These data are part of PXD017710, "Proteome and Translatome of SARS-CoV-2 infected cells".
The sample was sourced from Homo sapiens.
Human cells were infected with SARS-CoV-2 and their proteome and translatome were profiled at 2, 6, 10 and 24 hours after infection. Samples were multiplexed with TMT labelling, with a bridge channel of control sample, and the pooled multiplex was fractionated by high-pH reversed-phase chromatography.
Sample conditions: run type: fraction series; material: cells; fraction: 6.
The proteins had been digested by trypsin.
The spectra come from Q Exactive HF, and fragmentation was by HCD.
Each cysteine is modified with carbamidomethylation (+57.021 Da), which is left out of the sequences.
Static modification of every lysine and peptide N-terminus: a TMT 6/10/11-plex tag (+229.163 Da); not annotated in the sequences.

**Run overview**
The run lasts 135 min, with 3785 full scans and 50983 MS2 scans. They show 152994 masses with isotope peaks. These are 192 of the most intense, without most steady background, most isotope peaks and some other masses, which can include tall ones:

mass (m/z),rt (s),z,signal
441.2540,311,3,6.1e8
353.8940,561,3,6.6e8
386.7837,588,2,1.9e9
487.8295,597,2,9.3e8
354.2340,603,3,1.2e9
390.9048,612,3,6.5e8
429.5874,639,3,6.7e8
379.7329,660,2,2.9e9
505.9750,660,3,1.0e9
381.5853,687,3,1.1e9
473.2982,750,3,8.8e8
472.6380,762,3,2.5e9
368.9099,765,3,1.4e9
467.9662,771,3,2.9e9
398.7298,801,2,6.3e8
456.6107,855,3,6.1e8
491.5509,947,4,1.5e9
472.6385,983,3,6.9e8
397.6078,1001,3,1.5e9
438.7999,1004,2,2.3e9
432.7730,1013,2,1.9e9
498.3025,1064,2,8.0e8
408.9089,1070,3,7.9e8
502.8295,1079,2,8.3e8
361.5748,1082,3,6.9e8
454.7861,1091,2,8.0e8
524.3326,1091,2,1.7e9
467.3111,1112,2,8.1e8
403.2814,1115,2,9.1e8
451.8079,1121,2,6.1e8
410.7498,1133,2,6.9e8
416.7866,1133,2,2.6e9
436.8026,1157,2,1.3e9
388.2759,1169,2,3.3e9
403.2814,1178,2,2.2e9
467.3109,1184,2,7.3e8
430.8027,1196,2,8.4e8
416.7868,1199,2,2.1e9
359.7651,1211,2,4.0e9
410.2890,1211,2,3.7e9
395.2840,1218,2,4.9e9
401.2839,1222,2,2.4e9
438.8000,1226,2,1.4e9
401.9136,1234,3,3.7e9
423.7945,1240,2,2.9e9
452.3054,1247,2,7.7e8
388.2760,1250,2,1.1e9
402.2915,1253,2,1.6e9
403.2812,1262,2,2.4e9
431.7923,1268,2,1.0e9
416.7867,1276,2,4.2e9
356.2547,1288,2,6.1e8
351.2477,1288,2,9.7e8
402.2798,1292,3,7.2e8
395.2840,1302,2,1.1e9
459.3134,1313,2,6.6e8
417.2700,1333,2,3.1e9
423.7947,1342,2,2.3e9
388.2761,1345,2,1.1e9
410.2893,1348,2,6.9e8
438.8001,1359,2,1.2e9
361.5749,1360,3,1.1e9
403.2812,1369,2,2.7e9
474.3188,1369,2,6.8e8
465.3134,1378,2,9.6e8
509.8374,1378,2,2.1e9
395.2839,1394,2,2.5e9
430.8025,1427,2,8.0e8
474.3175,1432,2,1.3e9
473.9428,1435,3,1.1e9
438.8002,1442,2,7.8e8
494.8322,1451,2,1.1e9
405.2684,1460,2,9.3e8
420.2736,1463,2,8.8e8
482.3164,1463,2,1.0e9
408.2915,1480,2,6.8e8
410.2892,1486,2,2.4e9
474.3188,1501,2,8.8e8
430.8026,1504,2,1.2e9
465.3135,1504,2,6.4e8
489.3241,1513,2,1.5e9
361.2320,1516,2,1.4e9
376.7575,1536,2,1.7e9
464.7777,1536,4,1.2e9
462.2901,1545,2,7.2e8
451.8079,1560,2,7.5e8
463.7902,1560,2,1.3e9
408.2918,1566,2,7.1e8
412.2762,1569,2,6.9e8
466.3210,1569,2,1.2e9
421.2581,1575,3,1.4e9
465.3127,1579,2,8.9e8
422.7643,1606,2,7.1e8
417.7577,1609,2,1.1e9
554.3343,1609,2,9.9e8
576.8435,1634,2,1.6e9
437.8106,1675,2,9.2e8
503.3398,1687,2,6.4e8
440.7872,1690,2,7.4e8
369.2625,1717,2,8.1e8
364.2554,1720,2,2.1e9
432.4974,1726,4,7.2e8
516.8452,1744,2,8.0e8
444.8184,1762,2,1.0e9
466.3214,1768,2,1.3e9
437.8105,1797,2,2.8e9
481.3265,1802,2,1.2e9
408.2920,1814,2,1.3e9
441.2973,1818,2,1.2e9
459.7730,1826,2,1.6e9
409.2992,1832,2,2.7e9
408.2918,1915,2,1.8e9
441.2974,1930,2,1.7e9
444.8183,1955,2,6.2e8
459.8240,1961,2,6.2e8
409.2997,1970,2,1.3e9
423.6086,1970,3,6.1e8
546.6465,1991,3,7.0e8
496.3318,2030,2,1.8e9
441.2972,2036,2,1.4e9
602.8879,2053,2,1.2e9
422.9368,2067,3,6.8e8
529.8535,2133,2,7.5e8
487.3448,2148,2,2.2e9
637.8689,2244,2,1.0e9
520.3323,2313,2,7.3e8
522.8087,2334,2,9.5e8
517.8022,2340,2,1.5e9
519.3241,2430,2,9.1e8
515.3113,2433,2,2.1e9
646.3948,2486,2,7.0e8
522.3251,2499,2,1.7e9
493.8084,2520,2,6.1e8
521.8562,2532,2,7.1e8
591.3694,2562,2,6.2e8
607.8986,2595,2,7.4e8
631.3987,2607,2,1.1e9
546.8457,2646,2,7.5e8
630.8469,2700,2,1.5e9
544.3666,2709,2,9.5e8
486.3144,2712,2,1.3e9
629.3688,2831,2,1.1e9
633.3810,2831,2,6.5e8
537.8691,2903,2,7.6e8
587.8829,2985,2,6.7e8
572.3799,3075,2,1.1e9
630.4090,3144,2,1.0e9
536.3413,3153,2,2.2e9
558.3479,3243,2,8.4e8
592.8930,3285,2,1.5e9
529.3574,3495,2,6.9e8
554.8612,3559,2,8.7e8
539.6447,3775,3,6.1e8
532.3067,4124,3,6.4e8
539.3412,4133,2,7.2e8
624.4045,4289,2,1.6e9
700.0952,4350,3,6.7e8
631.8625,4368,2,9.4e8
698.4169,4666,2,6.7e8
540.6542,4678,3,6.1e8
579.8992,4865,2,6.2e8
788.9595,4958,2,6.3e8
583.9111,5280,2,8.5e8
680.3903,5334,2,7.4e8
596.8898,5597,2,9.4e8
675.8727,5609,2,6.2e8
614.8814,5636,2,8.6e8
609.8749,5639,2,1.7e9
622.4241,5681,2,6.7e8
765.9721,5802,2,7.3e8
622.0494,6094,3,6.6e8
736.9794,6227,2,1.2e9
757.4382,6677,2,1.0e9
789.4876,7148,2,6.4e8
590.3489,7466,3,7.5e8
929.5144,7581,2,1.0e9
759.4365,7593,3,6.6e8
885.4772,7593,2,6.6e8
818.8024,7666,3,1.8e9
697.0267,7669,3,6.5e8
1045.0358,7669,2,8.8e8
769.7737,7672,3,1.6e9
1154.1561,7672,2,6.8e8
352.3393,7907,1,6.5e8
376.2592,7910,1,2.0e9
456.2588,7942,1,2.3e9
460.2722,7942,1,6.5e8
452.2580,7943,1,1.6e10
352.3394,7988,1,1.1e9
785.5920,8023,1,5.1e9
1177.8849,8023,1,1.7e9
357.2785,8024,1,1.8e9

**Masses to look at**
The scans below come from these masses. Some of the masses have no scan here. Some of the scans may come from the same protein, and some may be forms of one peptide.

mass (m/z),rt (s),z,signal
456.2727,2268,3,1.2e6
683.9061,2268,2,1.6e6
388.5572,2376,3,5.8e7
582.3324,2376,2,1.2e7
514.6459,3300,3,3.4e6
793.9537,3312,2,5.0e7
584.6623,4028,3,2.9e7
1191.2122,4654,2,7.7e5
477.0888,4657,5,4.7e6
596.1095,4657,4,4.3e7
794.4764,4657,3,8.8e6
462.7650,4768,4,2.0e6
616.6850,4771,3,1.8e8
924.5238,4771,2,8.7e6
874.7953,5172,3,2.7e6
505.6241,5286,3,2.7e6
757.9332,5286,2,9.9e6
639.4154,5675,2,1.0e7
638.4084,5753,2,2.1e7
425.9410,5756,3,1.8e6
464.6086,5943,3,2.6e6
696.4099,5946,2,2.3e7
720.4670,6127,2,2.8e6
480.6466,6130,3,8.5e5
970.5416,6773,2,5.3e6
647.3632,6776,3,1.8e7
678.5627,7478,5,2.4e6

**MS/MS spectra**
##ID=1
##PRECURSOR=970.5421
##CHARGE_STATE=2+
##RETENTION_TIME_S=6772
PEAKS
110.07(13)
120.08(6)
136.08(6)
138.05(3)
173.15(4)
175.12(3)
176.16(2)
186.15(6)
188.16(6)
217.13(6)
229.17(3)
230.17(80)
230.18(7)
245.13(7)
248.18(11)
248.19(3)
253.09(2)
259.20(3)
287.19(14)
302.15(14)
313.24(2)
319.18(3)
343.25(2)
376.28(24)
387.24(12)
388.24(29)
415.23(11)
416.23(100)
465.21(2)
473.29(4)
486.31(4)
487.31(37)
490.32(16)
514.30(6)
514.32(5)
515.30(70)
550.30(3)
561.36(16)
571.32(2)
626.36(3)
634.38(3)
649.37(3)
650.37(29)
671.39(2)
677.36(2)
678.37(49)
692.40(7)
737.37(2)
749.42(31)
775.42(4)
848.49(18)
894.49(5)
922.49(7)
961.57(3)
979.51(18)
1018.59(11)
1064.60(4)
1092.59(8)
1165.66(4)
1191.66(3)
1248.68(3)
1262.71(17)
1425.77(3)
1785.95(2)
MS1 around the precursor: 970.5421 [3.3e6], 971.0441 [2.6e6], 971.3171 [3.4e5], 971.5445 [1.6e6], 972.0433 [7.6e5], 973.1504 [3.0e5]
Annotation:
ion	m/z
b2	416.23
intact tag	230.17
b3	515.30
b4	678.37
a3	487.31
y5	749.42
a2	388.24
a4	650.37
y1	376.28
b7	979.51
y6	848.49
y10	1262.71
y2	490.32
y3	561.36
int. PFG	302.15
b1	287.19
int. PFGI	415.23
y8	1018.59
b8	1092.59
b6	922.49
y4	692.40
int. PF	245.13
immonium Y	136.08
int. PF-CO	217.13
int. PFGIV	514.30
immonium F	120.08
a6	894.49
y9	1165.66
y2-NH3	473.29
b5	775.42
a8	1064.60
a1	259.20
b10	1248.68
b9	1191.66
y11	1425.77
y7	961.57
int. PFGIVG	571.32
int. YPFG	465.21
Candidates:
#1 GEVYPFGIVGMANK | 99%
Protein: Cold shock domain-containing protein E1 (CSDE1, O75534)

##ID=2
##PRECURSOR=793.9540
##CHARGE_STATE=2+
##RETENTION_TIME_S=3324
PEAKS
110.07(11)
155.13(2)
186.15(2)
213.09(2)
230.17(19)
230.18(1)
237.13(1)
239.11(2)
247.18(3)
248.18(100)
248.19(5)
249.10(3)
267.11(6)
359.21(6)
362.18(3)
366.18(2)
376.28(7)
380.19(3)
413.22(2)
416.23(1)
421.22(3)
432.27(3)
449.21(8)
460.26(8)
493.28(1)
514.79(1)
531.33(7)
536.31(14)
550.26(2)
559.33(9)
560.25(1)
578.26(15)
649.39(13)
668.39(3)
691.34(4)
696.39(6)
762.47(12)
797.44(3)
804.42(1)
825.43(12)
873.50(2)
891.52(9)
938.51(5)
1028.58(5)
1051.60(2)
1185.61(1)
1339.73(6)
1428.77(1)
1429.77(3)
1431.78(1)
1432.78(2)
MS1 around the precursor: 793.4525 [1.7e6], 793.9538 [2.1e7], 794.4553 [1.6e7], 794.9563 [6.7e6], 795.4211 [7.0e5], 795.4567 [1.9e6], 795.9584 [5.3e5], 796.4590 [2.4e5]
Annotation: -
Candidates: no confident match

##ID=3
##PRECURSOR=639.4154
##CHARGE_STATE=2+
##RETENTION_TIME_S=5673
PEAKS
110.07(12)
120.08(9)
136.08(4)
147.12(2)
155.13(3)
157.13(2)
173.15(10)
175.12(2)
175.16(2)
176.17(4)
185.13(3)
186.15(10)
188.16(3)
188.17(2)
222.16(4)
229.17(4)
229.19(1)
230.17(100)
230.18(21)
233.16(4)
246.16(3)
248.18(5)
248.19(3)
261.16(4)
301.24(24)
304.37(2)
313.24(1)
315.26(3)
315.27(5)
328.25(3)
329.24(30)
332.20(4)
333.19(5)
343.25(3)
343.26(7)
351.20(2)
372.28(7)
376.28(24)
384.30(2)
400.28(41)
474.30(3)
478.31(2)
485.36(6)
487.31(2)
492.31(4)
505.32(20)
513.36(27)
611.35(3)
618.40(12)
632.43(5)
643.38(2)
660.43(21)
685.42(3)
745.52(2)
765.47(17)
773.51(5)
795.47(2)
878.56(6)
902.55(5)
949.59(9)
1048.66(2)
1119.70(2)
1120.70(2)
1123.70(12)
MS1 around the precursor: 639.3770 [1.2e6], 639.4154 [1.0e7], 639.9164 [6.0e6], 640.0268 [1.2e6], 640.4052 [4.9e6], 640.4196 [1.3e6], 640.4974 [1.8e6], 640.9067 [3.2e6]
Annotation:
ion	m/z
intact tag	230.17
b2	400.28
b1	329.24
b3	513.36
y1	376.28
a1	301.24
b4	660.43
y2	505.32
y4	765.47
y3	618.40
immonium F	120.08
y6	949.59
a2	372.28
a3	485.36
y5	878.56
a4	632.43
b5	773.51
b6	902.55
int. IF-CO	233.16
int. AIF	332.20
int. IF	261.16
int. AI	185.13
a5	745.52
y2-H2O	487.31
int. AI-CO	157.13
Candidates:
#1 VAIFIEK | 99%
Protein: Protein RCC2 (RCC2, Q9P258)

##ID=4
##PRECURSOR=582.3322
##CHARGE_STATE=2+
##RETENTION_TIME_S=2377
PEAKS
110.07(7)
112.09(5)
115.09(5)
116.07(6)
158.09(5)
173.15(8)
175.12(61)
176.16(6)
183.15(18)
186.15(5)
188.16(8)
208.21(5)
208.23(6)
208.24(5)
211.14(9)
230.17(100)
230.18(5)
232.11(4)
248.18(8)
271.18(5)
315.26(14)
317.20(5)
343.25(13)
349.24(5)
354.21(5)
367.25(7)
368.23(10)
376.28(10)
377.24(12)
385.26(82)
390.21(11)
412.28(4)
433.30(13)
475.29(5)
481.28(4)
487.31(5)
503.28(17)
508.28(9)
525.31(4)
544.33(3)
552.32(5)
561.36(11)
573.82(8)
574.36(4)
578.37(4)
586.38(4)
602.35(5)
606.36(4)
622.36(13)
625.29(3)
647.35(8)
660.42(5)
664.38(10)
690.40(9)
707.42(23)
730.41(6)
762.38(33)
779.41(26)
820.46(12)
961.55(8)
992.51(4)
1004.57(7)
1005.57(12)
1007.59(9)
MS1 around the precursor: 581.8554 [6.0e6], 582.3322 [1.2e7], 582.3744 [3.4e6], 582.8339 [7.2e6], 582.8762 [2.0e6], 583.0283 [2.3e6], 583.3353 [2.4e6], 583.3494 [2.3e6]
Annotation:
ion	m/z
intact tag	230.17
y3	385.26
y1	175.12
b4-NH3	762.38
b4	779.41
b1	377.24
b4²⁺	390.21
b3	664.38
y3-NH3	368.23
b2	508.28
precursor-NH3²⁺	573.82
b3-NH3	647.35
y3-H2O	367.25
immonium R-NH3	112.09
a1	349.24
y1-NH3	158.09
y2-NH3	271.18
Candidates:
#1 FMRDPIR | 95%
Protein: Eukaryotic initiation factor 4A-I (EIF4A1, P60842) (or a close relative)

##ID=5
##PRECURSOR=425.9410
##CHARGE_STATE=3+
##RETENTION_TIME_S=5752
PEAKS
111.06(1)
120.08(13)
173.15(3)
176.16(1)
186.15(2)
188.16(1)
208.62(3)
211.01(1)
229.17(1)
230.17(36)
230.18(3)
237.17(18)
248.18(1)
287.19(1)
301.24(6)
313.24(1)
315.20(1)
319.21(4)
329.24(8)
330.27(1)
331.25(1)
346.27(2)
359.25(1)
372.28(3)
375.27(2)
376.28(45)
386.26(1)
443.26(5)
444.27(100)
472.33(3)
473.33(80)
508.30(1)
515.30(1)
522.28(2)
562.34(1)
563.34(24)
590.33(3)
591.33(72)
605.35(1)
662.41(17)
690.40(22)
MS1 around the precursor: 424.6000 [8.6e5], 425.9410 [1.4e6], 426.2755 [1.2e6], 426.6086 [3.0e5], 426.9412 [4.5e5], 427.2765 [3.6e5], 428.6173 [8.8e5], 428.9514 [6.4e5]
Annotation:
ion	m/z
b2	444.27
y2	473.33
b3	591.33
y1	376.28
intact tag	230.17
a3	563.34
b4	690.40
y2²⁺	237.17
a4	662.41
immonium F	120.08
b1	329.24
a1	301.24
y1-NH3	359.25
y4³⁺	229.17
Candidates:
#1 VDFVIPK | 99%
Protein: Cold shock domain-containing protein E1 (CSDE1, O75534)

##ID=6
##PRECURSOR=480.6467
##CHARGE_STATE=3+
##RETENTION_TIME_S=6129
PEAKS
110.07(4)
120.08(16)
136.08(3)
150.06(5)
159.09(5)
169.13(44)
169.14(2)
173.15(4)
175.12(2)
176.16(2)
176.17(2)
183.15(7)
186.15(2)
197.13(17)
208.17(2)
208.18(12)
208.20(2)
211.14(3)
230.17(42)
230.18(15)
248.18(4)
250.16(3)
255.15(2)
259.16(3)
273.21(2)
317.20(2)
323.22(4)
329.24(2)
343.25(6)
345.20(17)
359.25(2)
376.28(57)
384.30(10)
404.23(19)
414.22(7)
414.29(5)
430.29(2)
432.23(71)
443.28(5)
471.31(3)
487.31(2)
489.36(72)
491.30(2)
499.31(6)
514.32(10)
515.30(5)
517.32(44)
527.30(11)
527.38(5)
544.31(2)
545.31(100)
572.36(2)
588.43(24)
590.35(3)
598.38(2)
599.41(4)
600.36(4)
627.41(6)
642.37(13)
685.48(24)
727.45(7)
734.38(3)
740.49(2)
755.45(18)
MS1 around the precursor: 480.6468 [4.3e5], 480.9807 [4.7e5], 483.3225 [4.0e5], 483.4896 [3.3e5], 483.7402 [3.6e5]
Annotation:
ion	m/z
b3	545.31
y2	489.36
b2	432.23
y1	376.28
int. PV-CO	169.13
a3	517.32
intact tag	230.17
y4	685.48
y3	588.43
a2	404.23
b5	755.45
b1	345.20
int. PV	197.13
b4	642.37
b3-H2O	527.30
a5	727.45
int. IP-CO	183.15
b2-H2O	414.22
int. IP	211.14
a1	317.20
y1-NH3	359.25
Candidates:
#1 DSIPLPVIK | 99%
Protein: Ral GTPase-activating protein subunit beta (RALGAPB, Q86X10)

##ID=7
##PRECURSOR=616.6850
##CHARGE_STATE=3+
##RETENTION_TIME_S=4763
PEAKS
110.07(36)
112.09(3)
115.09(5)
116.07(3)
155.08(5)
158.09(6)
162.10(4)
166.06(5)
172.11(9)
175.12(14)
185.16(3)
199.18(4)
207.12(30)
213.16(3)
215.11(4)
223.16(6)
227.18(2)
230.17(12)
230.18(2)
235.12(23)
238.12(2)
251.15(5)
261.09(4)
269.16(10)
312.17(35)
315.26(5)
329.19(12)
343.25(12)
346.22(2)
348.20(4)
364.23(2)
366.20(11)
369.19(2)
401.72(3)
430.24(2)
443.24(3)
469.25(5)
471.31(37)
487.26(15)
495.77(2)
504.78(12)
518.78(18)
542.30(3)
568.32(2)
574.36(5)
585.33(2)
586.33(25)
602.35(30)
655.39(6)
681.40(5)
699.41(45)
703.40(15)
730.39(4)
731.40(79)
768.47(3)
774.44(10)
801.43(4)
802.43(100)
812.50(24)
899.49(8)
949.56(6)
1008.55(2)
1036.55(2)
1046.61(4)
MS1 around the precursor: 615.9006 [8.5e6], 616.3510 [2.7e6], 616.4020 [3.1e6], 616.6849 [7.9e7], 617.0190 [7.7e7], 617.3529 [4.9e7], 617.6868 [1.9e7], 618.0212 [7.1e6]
Annotation:
ion	m/z
b5	802.43
b4	731.40
y7	699.41
b2	471.31
immonium H	110.07
y3-NH3	312.17
b3	602.35
int. PH-CO	207.12
y6	586.33
y8	812.50
int. PH	235.12
b7²⁺	518.78
y5	487.26
a4	703.40
y1	175.12
b1	343.25
intact tag	230.17
y3	329.19
a5	774.44
b6	899.49
y1-NH3	158.09
int. HI-CO	223.16
y9	949.56
y5-H2O	469.25
a1	315.26
int. PG	155.08
a3	574.36
int. HI	251.15
int. PHI	348.20
y2-NH3	215.11
y10	1046.61
int. II-CO	199.18
int. ME	261.09
immonium R-NH3	112.09
int. IV-CO	185.16
int. IV	213.16
a7	1008.55
b7	1036.55
y6-H2O	568.32
int. HII	364.23
b3-NH3	585.33
int. II	227.18
y4	430.24
Candidates:
#1 LQMEAPHIIVGTPGR | 99%
Protein: Eukaryotic initiation factor 4A-I (EIF4A1, P60842)

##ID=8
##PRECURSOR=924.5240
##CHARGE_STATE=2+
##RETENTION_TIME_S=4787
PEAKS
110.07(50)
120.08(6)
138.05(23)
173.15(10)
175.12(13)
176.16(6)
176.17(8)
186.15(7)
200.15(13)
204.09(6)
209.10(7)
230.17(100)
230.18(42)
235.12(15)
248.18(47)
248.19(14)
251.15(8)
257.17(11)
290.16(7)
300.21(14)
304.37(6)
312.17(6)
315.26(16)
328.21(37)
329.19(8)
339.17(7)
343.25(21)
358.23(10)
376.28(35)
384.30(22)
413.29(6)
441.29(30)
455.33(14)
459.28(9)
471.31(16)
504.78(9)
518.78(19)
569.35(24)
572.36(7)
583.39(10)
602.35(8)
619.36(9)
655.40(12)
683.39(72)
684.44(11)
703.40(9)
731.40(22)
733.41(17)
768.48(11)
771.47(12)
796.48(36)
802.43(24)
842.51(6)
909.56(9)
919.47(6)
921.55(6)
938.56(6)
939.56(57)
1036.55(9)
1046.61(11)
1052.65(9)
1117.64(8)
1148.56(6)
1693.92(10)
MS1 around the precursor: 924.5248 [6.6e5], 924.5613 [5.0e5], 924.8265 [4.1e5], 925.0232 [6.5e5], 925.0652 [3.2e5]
Same neutral mass as scan 7, in a different charge state and at about the same time. The peaks in common include that scan's b3, b4, b5, b7, b7²⁺, y1, y3 and y10.
Annotation:
ion	m/z
intact tag	230.17
immonium H	110.07
b5	802.43
b4	731.40
b1	343.25
b7²⁺	518.78
a1	315.26
b2	471.31
y1	175.12
y10	1046.61
b7	1036.55
a4	703.40
y11	1117.64
y3	329.19
b3	602.35
y3-NH3	312.17
Candidates:
#1 LQMEAPHIIVGTPGR | 99%
Protein: Eukaryotic initiation factor 4A-I (EIF4A1, P60842)
Further peaks fit a co-eluting peptide: QTIGNSCGTIGLIHAVANNQDK/3 at m/z 923.83, with y1 376.28, b2 459.28, b3 572.36, y3 619.36, y4 733.41, b9 1148.56

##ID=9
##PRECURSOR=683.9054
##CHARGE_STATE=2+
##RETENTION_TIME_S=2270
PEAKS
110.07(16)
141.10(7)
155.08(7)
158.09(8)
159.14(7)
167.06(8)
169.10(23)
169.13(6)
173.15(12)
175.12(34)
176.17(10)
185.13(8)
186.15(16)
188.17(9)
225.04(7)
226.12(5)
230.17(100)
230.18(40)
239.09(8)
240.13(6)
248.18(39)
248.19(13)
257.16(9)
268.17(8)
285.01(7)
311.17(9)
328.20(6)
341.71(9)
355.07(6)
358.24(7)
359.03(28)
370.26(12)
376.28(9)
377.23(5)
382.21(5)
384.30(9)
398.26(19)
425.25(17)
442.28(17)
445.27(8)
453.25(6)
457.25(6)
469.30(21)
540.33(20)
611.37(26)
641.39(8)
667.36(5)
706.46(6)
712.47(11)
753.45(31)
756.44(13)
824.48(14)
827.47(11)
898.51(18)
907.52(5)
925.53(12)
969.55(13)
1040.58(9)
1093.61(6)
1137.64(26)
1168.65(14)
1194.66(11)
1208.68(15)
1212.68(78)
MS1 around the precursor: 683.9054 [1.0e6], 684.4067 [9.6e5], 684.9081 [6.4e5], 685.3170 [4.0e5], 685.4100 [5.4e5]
Annotation:
ion	m/z
intact tag	230.17
y1	175.12
b7	753.45
b5	611.37
b3	469.30
b4	540.33
b2	398.26
y10	898.51
y4-NH3	425.25
y4	442.28
b8	824.48
y11	969.55
y8	756.44
a2	370.26
b9	925.53
y9	827.47
y12	1040.58
y2-NH3	257.16
int. PAV	268.17
y1-NH3	158.09
b11	1093.61
y3-NH3	328.20
b9-H2O	907.52
Candidates:
#1 PAAAAAAATPAVR | 99%
Protein: Polyadenylate-binding protein 1 (PABPC1, P11940)

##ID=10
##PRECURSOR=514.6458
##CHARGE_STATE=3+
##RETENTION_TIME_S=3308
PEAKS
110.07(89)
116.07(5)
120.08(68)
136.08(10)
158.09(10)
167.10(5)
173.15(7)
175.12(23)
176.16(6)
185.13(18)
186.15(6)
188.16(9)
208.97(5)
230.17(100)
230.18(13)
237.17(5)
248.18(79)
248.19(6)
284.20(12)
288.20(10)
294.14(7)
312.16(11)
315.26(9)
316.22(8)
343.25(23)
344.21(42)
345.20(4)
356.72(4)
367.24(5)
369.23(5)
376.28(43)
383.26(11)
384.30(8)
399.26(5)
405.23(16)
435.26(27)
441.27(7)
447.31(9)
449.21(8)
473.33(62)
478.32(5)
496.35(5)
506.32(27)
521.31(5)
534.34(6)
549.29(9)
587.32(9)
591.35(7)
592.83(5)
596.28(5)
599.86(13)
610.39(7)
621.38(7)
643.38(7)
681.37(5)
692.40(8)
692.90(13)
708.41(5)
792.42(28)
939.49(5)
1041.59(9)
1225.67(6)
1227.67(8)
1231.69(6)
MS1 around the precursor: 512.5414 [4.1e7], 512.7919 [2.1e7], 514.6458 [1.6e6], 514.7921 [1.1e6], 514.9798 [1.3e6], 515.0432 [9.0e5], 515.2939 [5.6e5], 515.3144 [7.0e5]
Annotation:
ion	m/z
intact tag	230.17
immonium F	120.08
y2	473.33
y1	376.28
b1	344.21
b5-NH3	792.42
b5²⁺	405.23
y8²⁺	599.86
a1	316.22
b2	441.27
y8-NH3²⁺	591.35
b6-NH3	939.49
y2²⁺	237.17
Candidates:
#1 NPPRDFLPK | 99%
Protein: MICOS complex subunit MIC27 (APOOL, Q6UXV4)

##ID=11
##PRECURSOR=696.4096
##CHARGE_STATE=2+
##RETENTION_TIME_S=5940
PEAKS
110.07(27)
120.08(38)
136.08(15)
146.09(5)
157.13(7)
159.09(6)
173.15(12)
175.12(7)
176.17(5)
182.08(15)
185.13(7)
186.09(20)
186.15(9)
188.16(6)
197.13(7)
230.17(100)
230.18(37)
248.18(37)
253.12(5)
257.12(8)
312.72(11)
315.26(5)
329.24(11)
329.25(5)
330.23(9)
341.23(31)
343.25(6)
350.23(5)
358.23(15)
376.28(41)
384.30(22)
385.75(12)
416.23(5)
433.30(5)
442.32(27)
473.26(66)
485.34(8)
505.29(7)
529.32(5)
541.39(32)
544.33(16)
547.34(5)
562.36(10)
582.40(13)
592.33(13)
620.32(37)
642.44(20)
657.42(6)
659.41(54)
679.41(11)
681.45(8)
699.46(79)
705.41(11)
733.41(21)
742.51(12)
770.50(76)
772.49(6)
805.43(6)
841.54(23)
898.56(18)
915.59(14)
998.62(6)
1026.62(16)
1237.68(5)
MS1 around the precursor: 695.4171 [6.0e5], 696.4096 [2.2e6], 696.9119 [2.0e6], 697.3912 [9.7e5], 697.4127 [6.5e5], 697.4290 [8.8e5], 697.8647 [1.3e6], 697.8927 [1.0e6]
Annotation:
ion	m/z
intact tag	230.17
b2	473.26
y3	659.41
y1	376.28
immonium F	120.08
b3	620.32
b4	733.41
b1	358.23
a3	592.33
a4	705.41
y2	562.36
a1	330.23
immonium W	159.09
y4	772.49
Candidates:
#1 QDFLPWK | 99%
Protein: Metastasis-associated protein MTA2 (MTA2, O94776) (or a close relative)

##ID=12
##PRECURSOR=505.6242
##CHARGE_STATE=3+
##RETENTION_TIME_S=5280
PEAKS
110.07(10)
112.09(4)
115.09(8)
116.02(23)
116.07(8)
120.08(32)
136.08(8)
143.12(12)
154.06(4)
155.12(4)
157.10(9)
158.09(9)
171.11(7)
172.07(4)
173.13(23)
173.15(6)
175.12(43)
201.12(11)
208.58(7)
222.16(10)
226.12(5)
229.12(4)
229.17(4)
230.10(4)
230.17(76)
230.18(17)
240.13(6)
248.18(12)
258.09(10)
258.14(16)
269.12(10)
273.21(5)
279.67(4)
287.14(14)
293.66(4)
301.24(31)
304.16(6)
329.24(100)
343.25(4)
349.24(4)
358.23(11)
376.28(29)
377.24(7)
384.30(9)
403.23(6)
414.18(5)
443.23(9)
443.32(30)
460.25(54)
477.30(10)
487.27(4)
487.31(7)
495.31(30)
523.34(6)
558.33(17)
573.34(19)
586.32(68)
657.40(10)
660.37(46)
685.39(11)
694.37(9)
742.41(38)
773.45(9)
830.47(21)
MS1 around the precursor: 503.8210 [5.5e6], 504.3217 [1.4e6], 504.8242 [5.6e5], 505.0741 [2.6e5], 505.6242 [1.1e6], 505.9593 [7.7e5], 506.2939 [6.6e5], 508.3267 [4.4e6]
Annotation:
ion	m/z
b1	329.24
intact tag	230.17
b3	586.32
y4	460.25
y6	660.37
y1	175.12
b5	742.41
a1	301.24
int. LS-CO	173.13
y8	830.47
y5	573.34
a3	558.33
int. GLS	258.14
y2-NH3	287.14
int. GL-CO	143.12
int. LS	201.12
b4	685.39
a4	657.40
int. PC	258.09
y7	773.45
y4-NH3	443.23
y1-NH3	158.09
int. VG	157.10
int. GL	171.11
int. GLS-H2O	240.13
y3	403.23
y2	304.16
int. PCVG	414.18
immonium R-NH3	112.09
int. PC-CO	230.10
int. VE	229.12
Candidates:
#1 VPCVGLSIGVER | 99%
Protein: Histidine--tRNA ligase, cytoplasmic (HARS1, P12081) (or a close relative)

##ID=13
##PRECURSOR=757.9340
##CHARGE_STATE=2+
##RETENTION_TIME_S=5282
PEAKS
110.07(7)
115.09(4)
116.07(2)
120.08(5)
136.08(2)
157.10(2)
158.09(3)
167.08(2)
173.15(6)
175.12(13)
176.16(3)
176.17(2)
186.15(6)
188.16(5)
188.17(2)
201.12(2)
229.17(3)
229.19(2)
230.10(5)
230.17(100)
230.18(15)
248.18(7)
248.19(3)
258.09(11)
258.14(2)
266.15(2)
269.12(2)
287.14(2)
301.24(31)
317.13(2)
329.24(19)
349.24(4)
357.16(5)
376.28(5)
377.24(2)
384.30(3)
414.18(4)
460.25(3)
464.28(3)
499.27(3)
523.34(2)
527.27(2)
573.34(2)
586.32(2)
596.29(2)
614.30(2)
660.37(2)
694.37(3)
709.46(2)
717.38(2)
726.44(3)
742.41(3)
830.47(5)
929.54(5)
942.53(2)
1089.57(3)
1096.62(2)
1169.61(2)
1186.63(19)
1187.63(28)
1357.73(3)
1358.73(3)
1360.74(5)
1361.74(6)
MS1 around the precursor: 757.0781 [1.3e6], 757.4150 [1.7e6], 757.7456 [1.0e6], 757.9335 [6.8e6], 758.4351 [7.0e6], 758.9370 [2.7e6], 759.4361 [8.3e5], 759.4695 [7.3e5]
Same neutral mass as scan 12, at another charge and at about the same time. The peaks in common include scan 12's b1, b3, b5, y1, y4, y5, y6 and y8.
Annotation:
ion	m/z
intact tag	230.17
a1	301.24
b1	329.24
y11	1186.63
y1	175.12
int. PCV	357.16
y8	830.47
y9	929.54
int. PCVG	414.18
b5	742.41
y10	1089.57
y1-NH3	158.09
y4	460.25
y6	660.37
int. GLS	258.14
y2-NH3	287.14
b3	586.32
b7	942.53
y5	573.34
int. PCVGLS	614.30
int. PCVGL	527.27
int. CVG	317.13
Candidates:
#1 VPCVGLSIGVER | 99%
Protein: Histidine--tRNA ligase, cytoplasmic (HARS1, P12081) (or a close relative)

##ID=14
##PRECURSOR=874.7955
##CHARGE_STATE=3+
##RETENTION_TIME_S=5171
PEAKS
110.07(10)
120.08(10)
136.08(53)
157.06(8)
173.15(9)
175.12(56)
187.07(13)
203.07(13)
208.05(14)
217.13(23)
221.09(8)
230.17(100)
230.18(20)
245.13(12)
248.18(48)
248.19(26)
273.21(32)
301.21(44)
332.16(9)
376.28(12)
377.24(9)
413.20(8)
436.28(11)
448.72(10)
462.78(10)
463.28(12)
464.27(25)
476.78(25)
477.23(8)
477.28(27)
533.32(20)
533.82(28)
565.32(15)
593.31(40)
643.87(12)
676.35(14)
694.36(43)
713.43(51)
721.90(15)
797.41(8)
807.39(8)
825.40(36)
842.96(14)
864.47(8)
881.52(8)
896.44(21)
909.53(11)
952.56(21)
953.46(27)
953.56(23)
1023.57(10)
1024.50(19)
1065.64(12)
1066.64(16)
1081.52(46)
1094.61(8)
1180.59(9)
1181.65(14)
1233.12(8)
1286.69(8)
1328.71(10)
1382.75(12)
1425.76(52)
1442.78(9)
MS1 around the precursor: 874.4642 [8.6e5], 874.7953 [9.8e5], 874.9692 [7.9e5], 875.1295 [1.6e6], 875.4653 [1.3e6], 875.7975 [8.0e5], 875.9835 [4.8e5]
Annotation:
ion	m/z
intact tag	230.17
y1	175.12
immonium Y	136.08
y14-NH3	1425.76
y7	713.43
b9	1081.52
b1	301.21
b4	694.36
b3	593.31
b5	825.40
a1	273.21
b7	953.46
b2	464.27
int. PF-CO	217.13
b6	896.44
b8	1024.50
a3	565.32
y14²⁺	721.90
y12-NH3	1181.65
b4-H2O	676.35
int. PF	245.13
a2	436.28
y9-NH3	909.53
y13-NH3	1328.71
immonium F	120.08
y10-NH3	1023.57
b10	1180.59
int. PFS	332.16
y14	1442.78
a5	797.41
y11-NH3	1094.61
b5-H2O	807.39
Candidates:
#1 AYETMAGAGVPFSANGRPLASGIR | 99%
Protein: Metastasis-associated protein MTA2 (MTA2, O94776)

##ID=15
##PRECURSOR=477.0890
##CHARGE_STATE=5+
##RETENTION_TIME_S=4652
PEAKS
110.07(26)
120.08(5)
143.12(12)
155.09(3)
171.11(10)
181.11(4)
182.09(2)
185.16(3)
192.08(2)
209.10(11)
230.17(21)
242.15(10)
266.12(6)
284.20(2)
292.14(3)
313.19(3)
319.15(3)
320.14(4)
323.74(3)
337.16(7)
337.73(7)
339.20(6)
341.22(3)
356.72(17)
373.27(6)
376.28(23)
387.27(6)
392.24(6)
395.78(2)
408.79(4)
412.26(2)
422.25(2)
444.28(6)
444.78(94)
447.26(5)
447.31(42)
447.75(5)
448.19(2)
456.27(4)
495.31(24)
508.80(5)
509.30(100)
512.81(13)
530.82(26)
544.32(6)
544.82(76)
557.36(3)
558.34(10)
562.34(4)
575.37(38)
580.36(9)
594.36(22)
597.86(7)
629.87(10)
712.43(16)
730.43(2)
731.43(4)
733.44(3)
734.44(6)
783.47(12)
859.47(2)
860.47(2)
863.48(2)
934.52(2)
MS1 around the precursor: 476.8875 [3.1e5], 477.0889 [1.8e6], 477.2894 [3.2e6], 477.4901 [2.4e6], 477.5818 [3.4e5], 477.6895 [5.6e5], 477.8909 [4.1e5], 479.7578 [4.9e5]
Annotation:
ion	m/z
b5²⁺	509.30
b4²⁺	444.78
b6²⁺	544.82
y2	447.31
y3	575.37
immonium H	110.07
y1	376.28
b7²⁺	594.36
intact tag	230.17
y4²⁺	356.72
y4	712.43
y7²⁺	512.81
int. AV-CO	143.12
y5	783.47
int. AH	209.10
y3-NH3	558.34
int. LQ	242.15
int. AV	171.11
b8²⁺	629.87
y9²⁺	597.86
int. QAH	337.16
b2²⁺	337.73
b3²⁺	387.27
y5²⁺	392.24
int. HQ	266.12
y6-NH3²⁺	447.75
int. AH-CO	181.11
y8²⁺	562.34
y6²⁺	456.27
y3-H2O	557.36
int. LQA	313.19
int. VLQ	341.22
int. AVL	284.20
int. AVLQ	412.26
Candidates:
#1 SKVDEAVAVLQAHQAK | 99%
Protein: Polyadenylate-binding protein 1 (PABPC1, P11940) (or a close relative)

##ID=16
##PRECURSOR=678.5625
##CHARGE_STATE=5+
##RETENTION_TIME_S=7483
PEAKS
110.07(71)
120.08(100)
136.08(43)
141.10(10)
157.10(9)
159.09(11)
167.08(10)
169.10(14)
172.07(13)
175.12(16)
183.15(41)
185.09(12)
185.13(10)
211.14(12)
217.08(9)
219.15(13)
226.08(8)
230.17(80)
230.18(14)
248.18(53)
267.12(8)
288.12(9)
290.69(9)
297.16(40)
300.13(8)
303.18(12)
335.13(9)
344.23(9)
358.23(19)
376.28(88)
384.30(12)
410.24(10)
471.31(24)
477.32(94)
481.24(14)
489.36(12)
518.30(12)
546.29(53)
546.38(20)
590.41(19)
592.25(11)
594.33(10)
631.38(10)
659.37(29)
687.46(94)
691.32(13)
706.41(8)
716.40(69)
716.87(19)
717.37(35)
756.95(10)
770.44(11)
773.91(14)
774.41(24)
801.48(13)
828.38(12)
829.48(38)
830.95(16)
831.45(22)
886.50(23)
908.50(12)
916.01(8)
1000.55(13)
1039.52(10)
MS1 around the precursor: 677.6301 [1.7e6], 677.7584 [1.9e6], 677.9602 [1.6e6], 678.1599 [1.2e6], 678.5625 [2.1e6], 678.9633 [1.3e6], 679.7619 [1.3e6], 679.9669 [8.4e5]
Annotation:
ion	m/z
y4	687.46
y2	477.32
y1	376.28
intact tag	230.17
b5	716.40
b3	546.29
immonium Y	136.08
int. PAQ	297.16
b6	829.48
b4	659.37
b7	886.50
y3	590.41
int. PSPAQ	481.24
b8	1000.55
a6	801.48
a3	518.30
int. PSPAQI	594.33
int. PAQI	410.24
a4	631.38
int. TDA	288.12
int. YNG	335.13
y4²⁺	344.23
int. GNQ	300.13
Candidates:
#1 MGQLGLGNQTDAVPSPAQIMYNGQPITK at M+1 | 80%
#2 MGQLGLGNQTDAVPSPAQIMYN(deam)GQPITK | 5%
#3 another sequence or form | 15%
The extra dalton could be deamidation or an isotope peak.
Protein: Protein RCC2 (RCC2, Q9P258)

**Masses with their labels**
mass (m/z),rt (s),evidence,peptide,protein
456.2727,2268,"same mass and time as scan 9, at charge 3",PAAAAAAATPAVR,PABPC1
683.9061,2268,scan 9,PAAAAAAATPAVR,PABPC1
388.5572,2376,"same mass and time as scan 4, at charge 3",FMRDPIR,EIF4A1 (or a close relative)
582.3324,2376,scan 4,FMRDPIR,EIF4A1 (or a close relative)
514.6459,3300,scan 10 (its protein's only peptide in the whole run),NPPRDFLPK,APOOL (rests on one peptide)
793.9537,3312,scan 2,not assigned,-
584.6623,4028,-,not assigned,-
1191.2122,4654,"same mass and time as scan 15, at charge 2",SKVDEAVAVLQAHQAK,PABPC1 (or a close relative)
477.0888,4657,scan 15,SKVDEAVAVLQAHQAK,PABPC1 (or a close relative)
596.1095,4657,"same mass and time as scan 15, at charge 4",SKVDEAVAVLQAHQAK,PABPC1 (or a close relative)
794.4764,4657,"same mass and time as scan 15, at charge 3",SKVDEAVAVLQAHQAK,PABPC1 (or a close relative)
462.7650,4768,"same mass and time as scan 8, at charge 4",LQMEAPHIIVGTPGR,EIF4A1
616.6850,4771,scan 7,LQMEAPHIIVGTPGR,EIF4A1
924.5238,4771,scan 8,LQMEAPHIIVGTPGR,EIF4A1
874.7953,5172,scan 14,AYETMAGAGVPFSANGRPLASGIR,MTA2
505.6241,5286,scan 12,VPCVGLSIGVER,HARS1 (or a close relative)
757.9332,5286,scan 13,VPCVGLSIGVER,HARS1 (or a close relative)
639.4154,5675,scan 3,VAIFIEK,RCC2
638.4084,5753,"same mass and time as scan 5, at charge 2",VDFVIPK,CSDE1
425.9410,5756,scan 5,VDFVIPK,CSDE1
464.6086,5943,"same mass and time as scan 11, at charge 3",QDFLPWK,MTA2 (or a close relative)
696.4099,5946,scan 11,QDFLPWK,MTA2 (or a close relative)
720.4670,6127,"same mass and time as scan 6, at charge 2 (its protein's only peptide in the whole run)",DSIPLPVIK,RALGAPB (rests on one peptide)
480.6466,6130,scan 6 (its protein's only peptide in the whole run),DSIPLPVIK,RALGAPB (rests on one peptide)
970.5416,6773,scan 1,GEVYPFGIVGMANK,CSDE1
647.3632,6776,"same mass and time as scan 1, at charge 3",GEVYPFGIVGMANK,CSDE1
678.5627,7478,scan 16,MGQLGLGNQTDAVPSPAQIMYNGQPITK at M+1 (uncertain),RCC2

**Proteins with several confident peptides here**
- Scans 1 and 5: 2 peptides of Cold shock domain-containing protein E1 (CSDE1, O75534). These scans cover residues 289-295 and 629-642 of its 798 residues.
- Scans 3 and 16: 2 peptides of Protein RCC2 (RCC2, Q9P258). These scans cover residues 231-258 and 312-318 of its 522 residues.
- Scans 4, 7 and 8: 2 peptides of Eukaryotic initiation factor 4A-I (EIF4A1, P60842). These scans cover residues 147-161 and 227-233 of its 406 residues. 1 of the peptides could also come from a close relative.
- Scans 9 and 15: 2 peptides of Polyadenylate-binding protein 1 (PABPC1, P11940). These scans cover residues 494-506 and 605-620 of its 636 residues. 1 of the peptides could also come from a close relative.
- Scans 11 and 14: 2 peptides of Metastasis-associated protein MTA2 (MTA2, O94776). These scans cover residues 292-298 and 561-584 of its 668 residues. 1 of the peptides could also come from a close relative.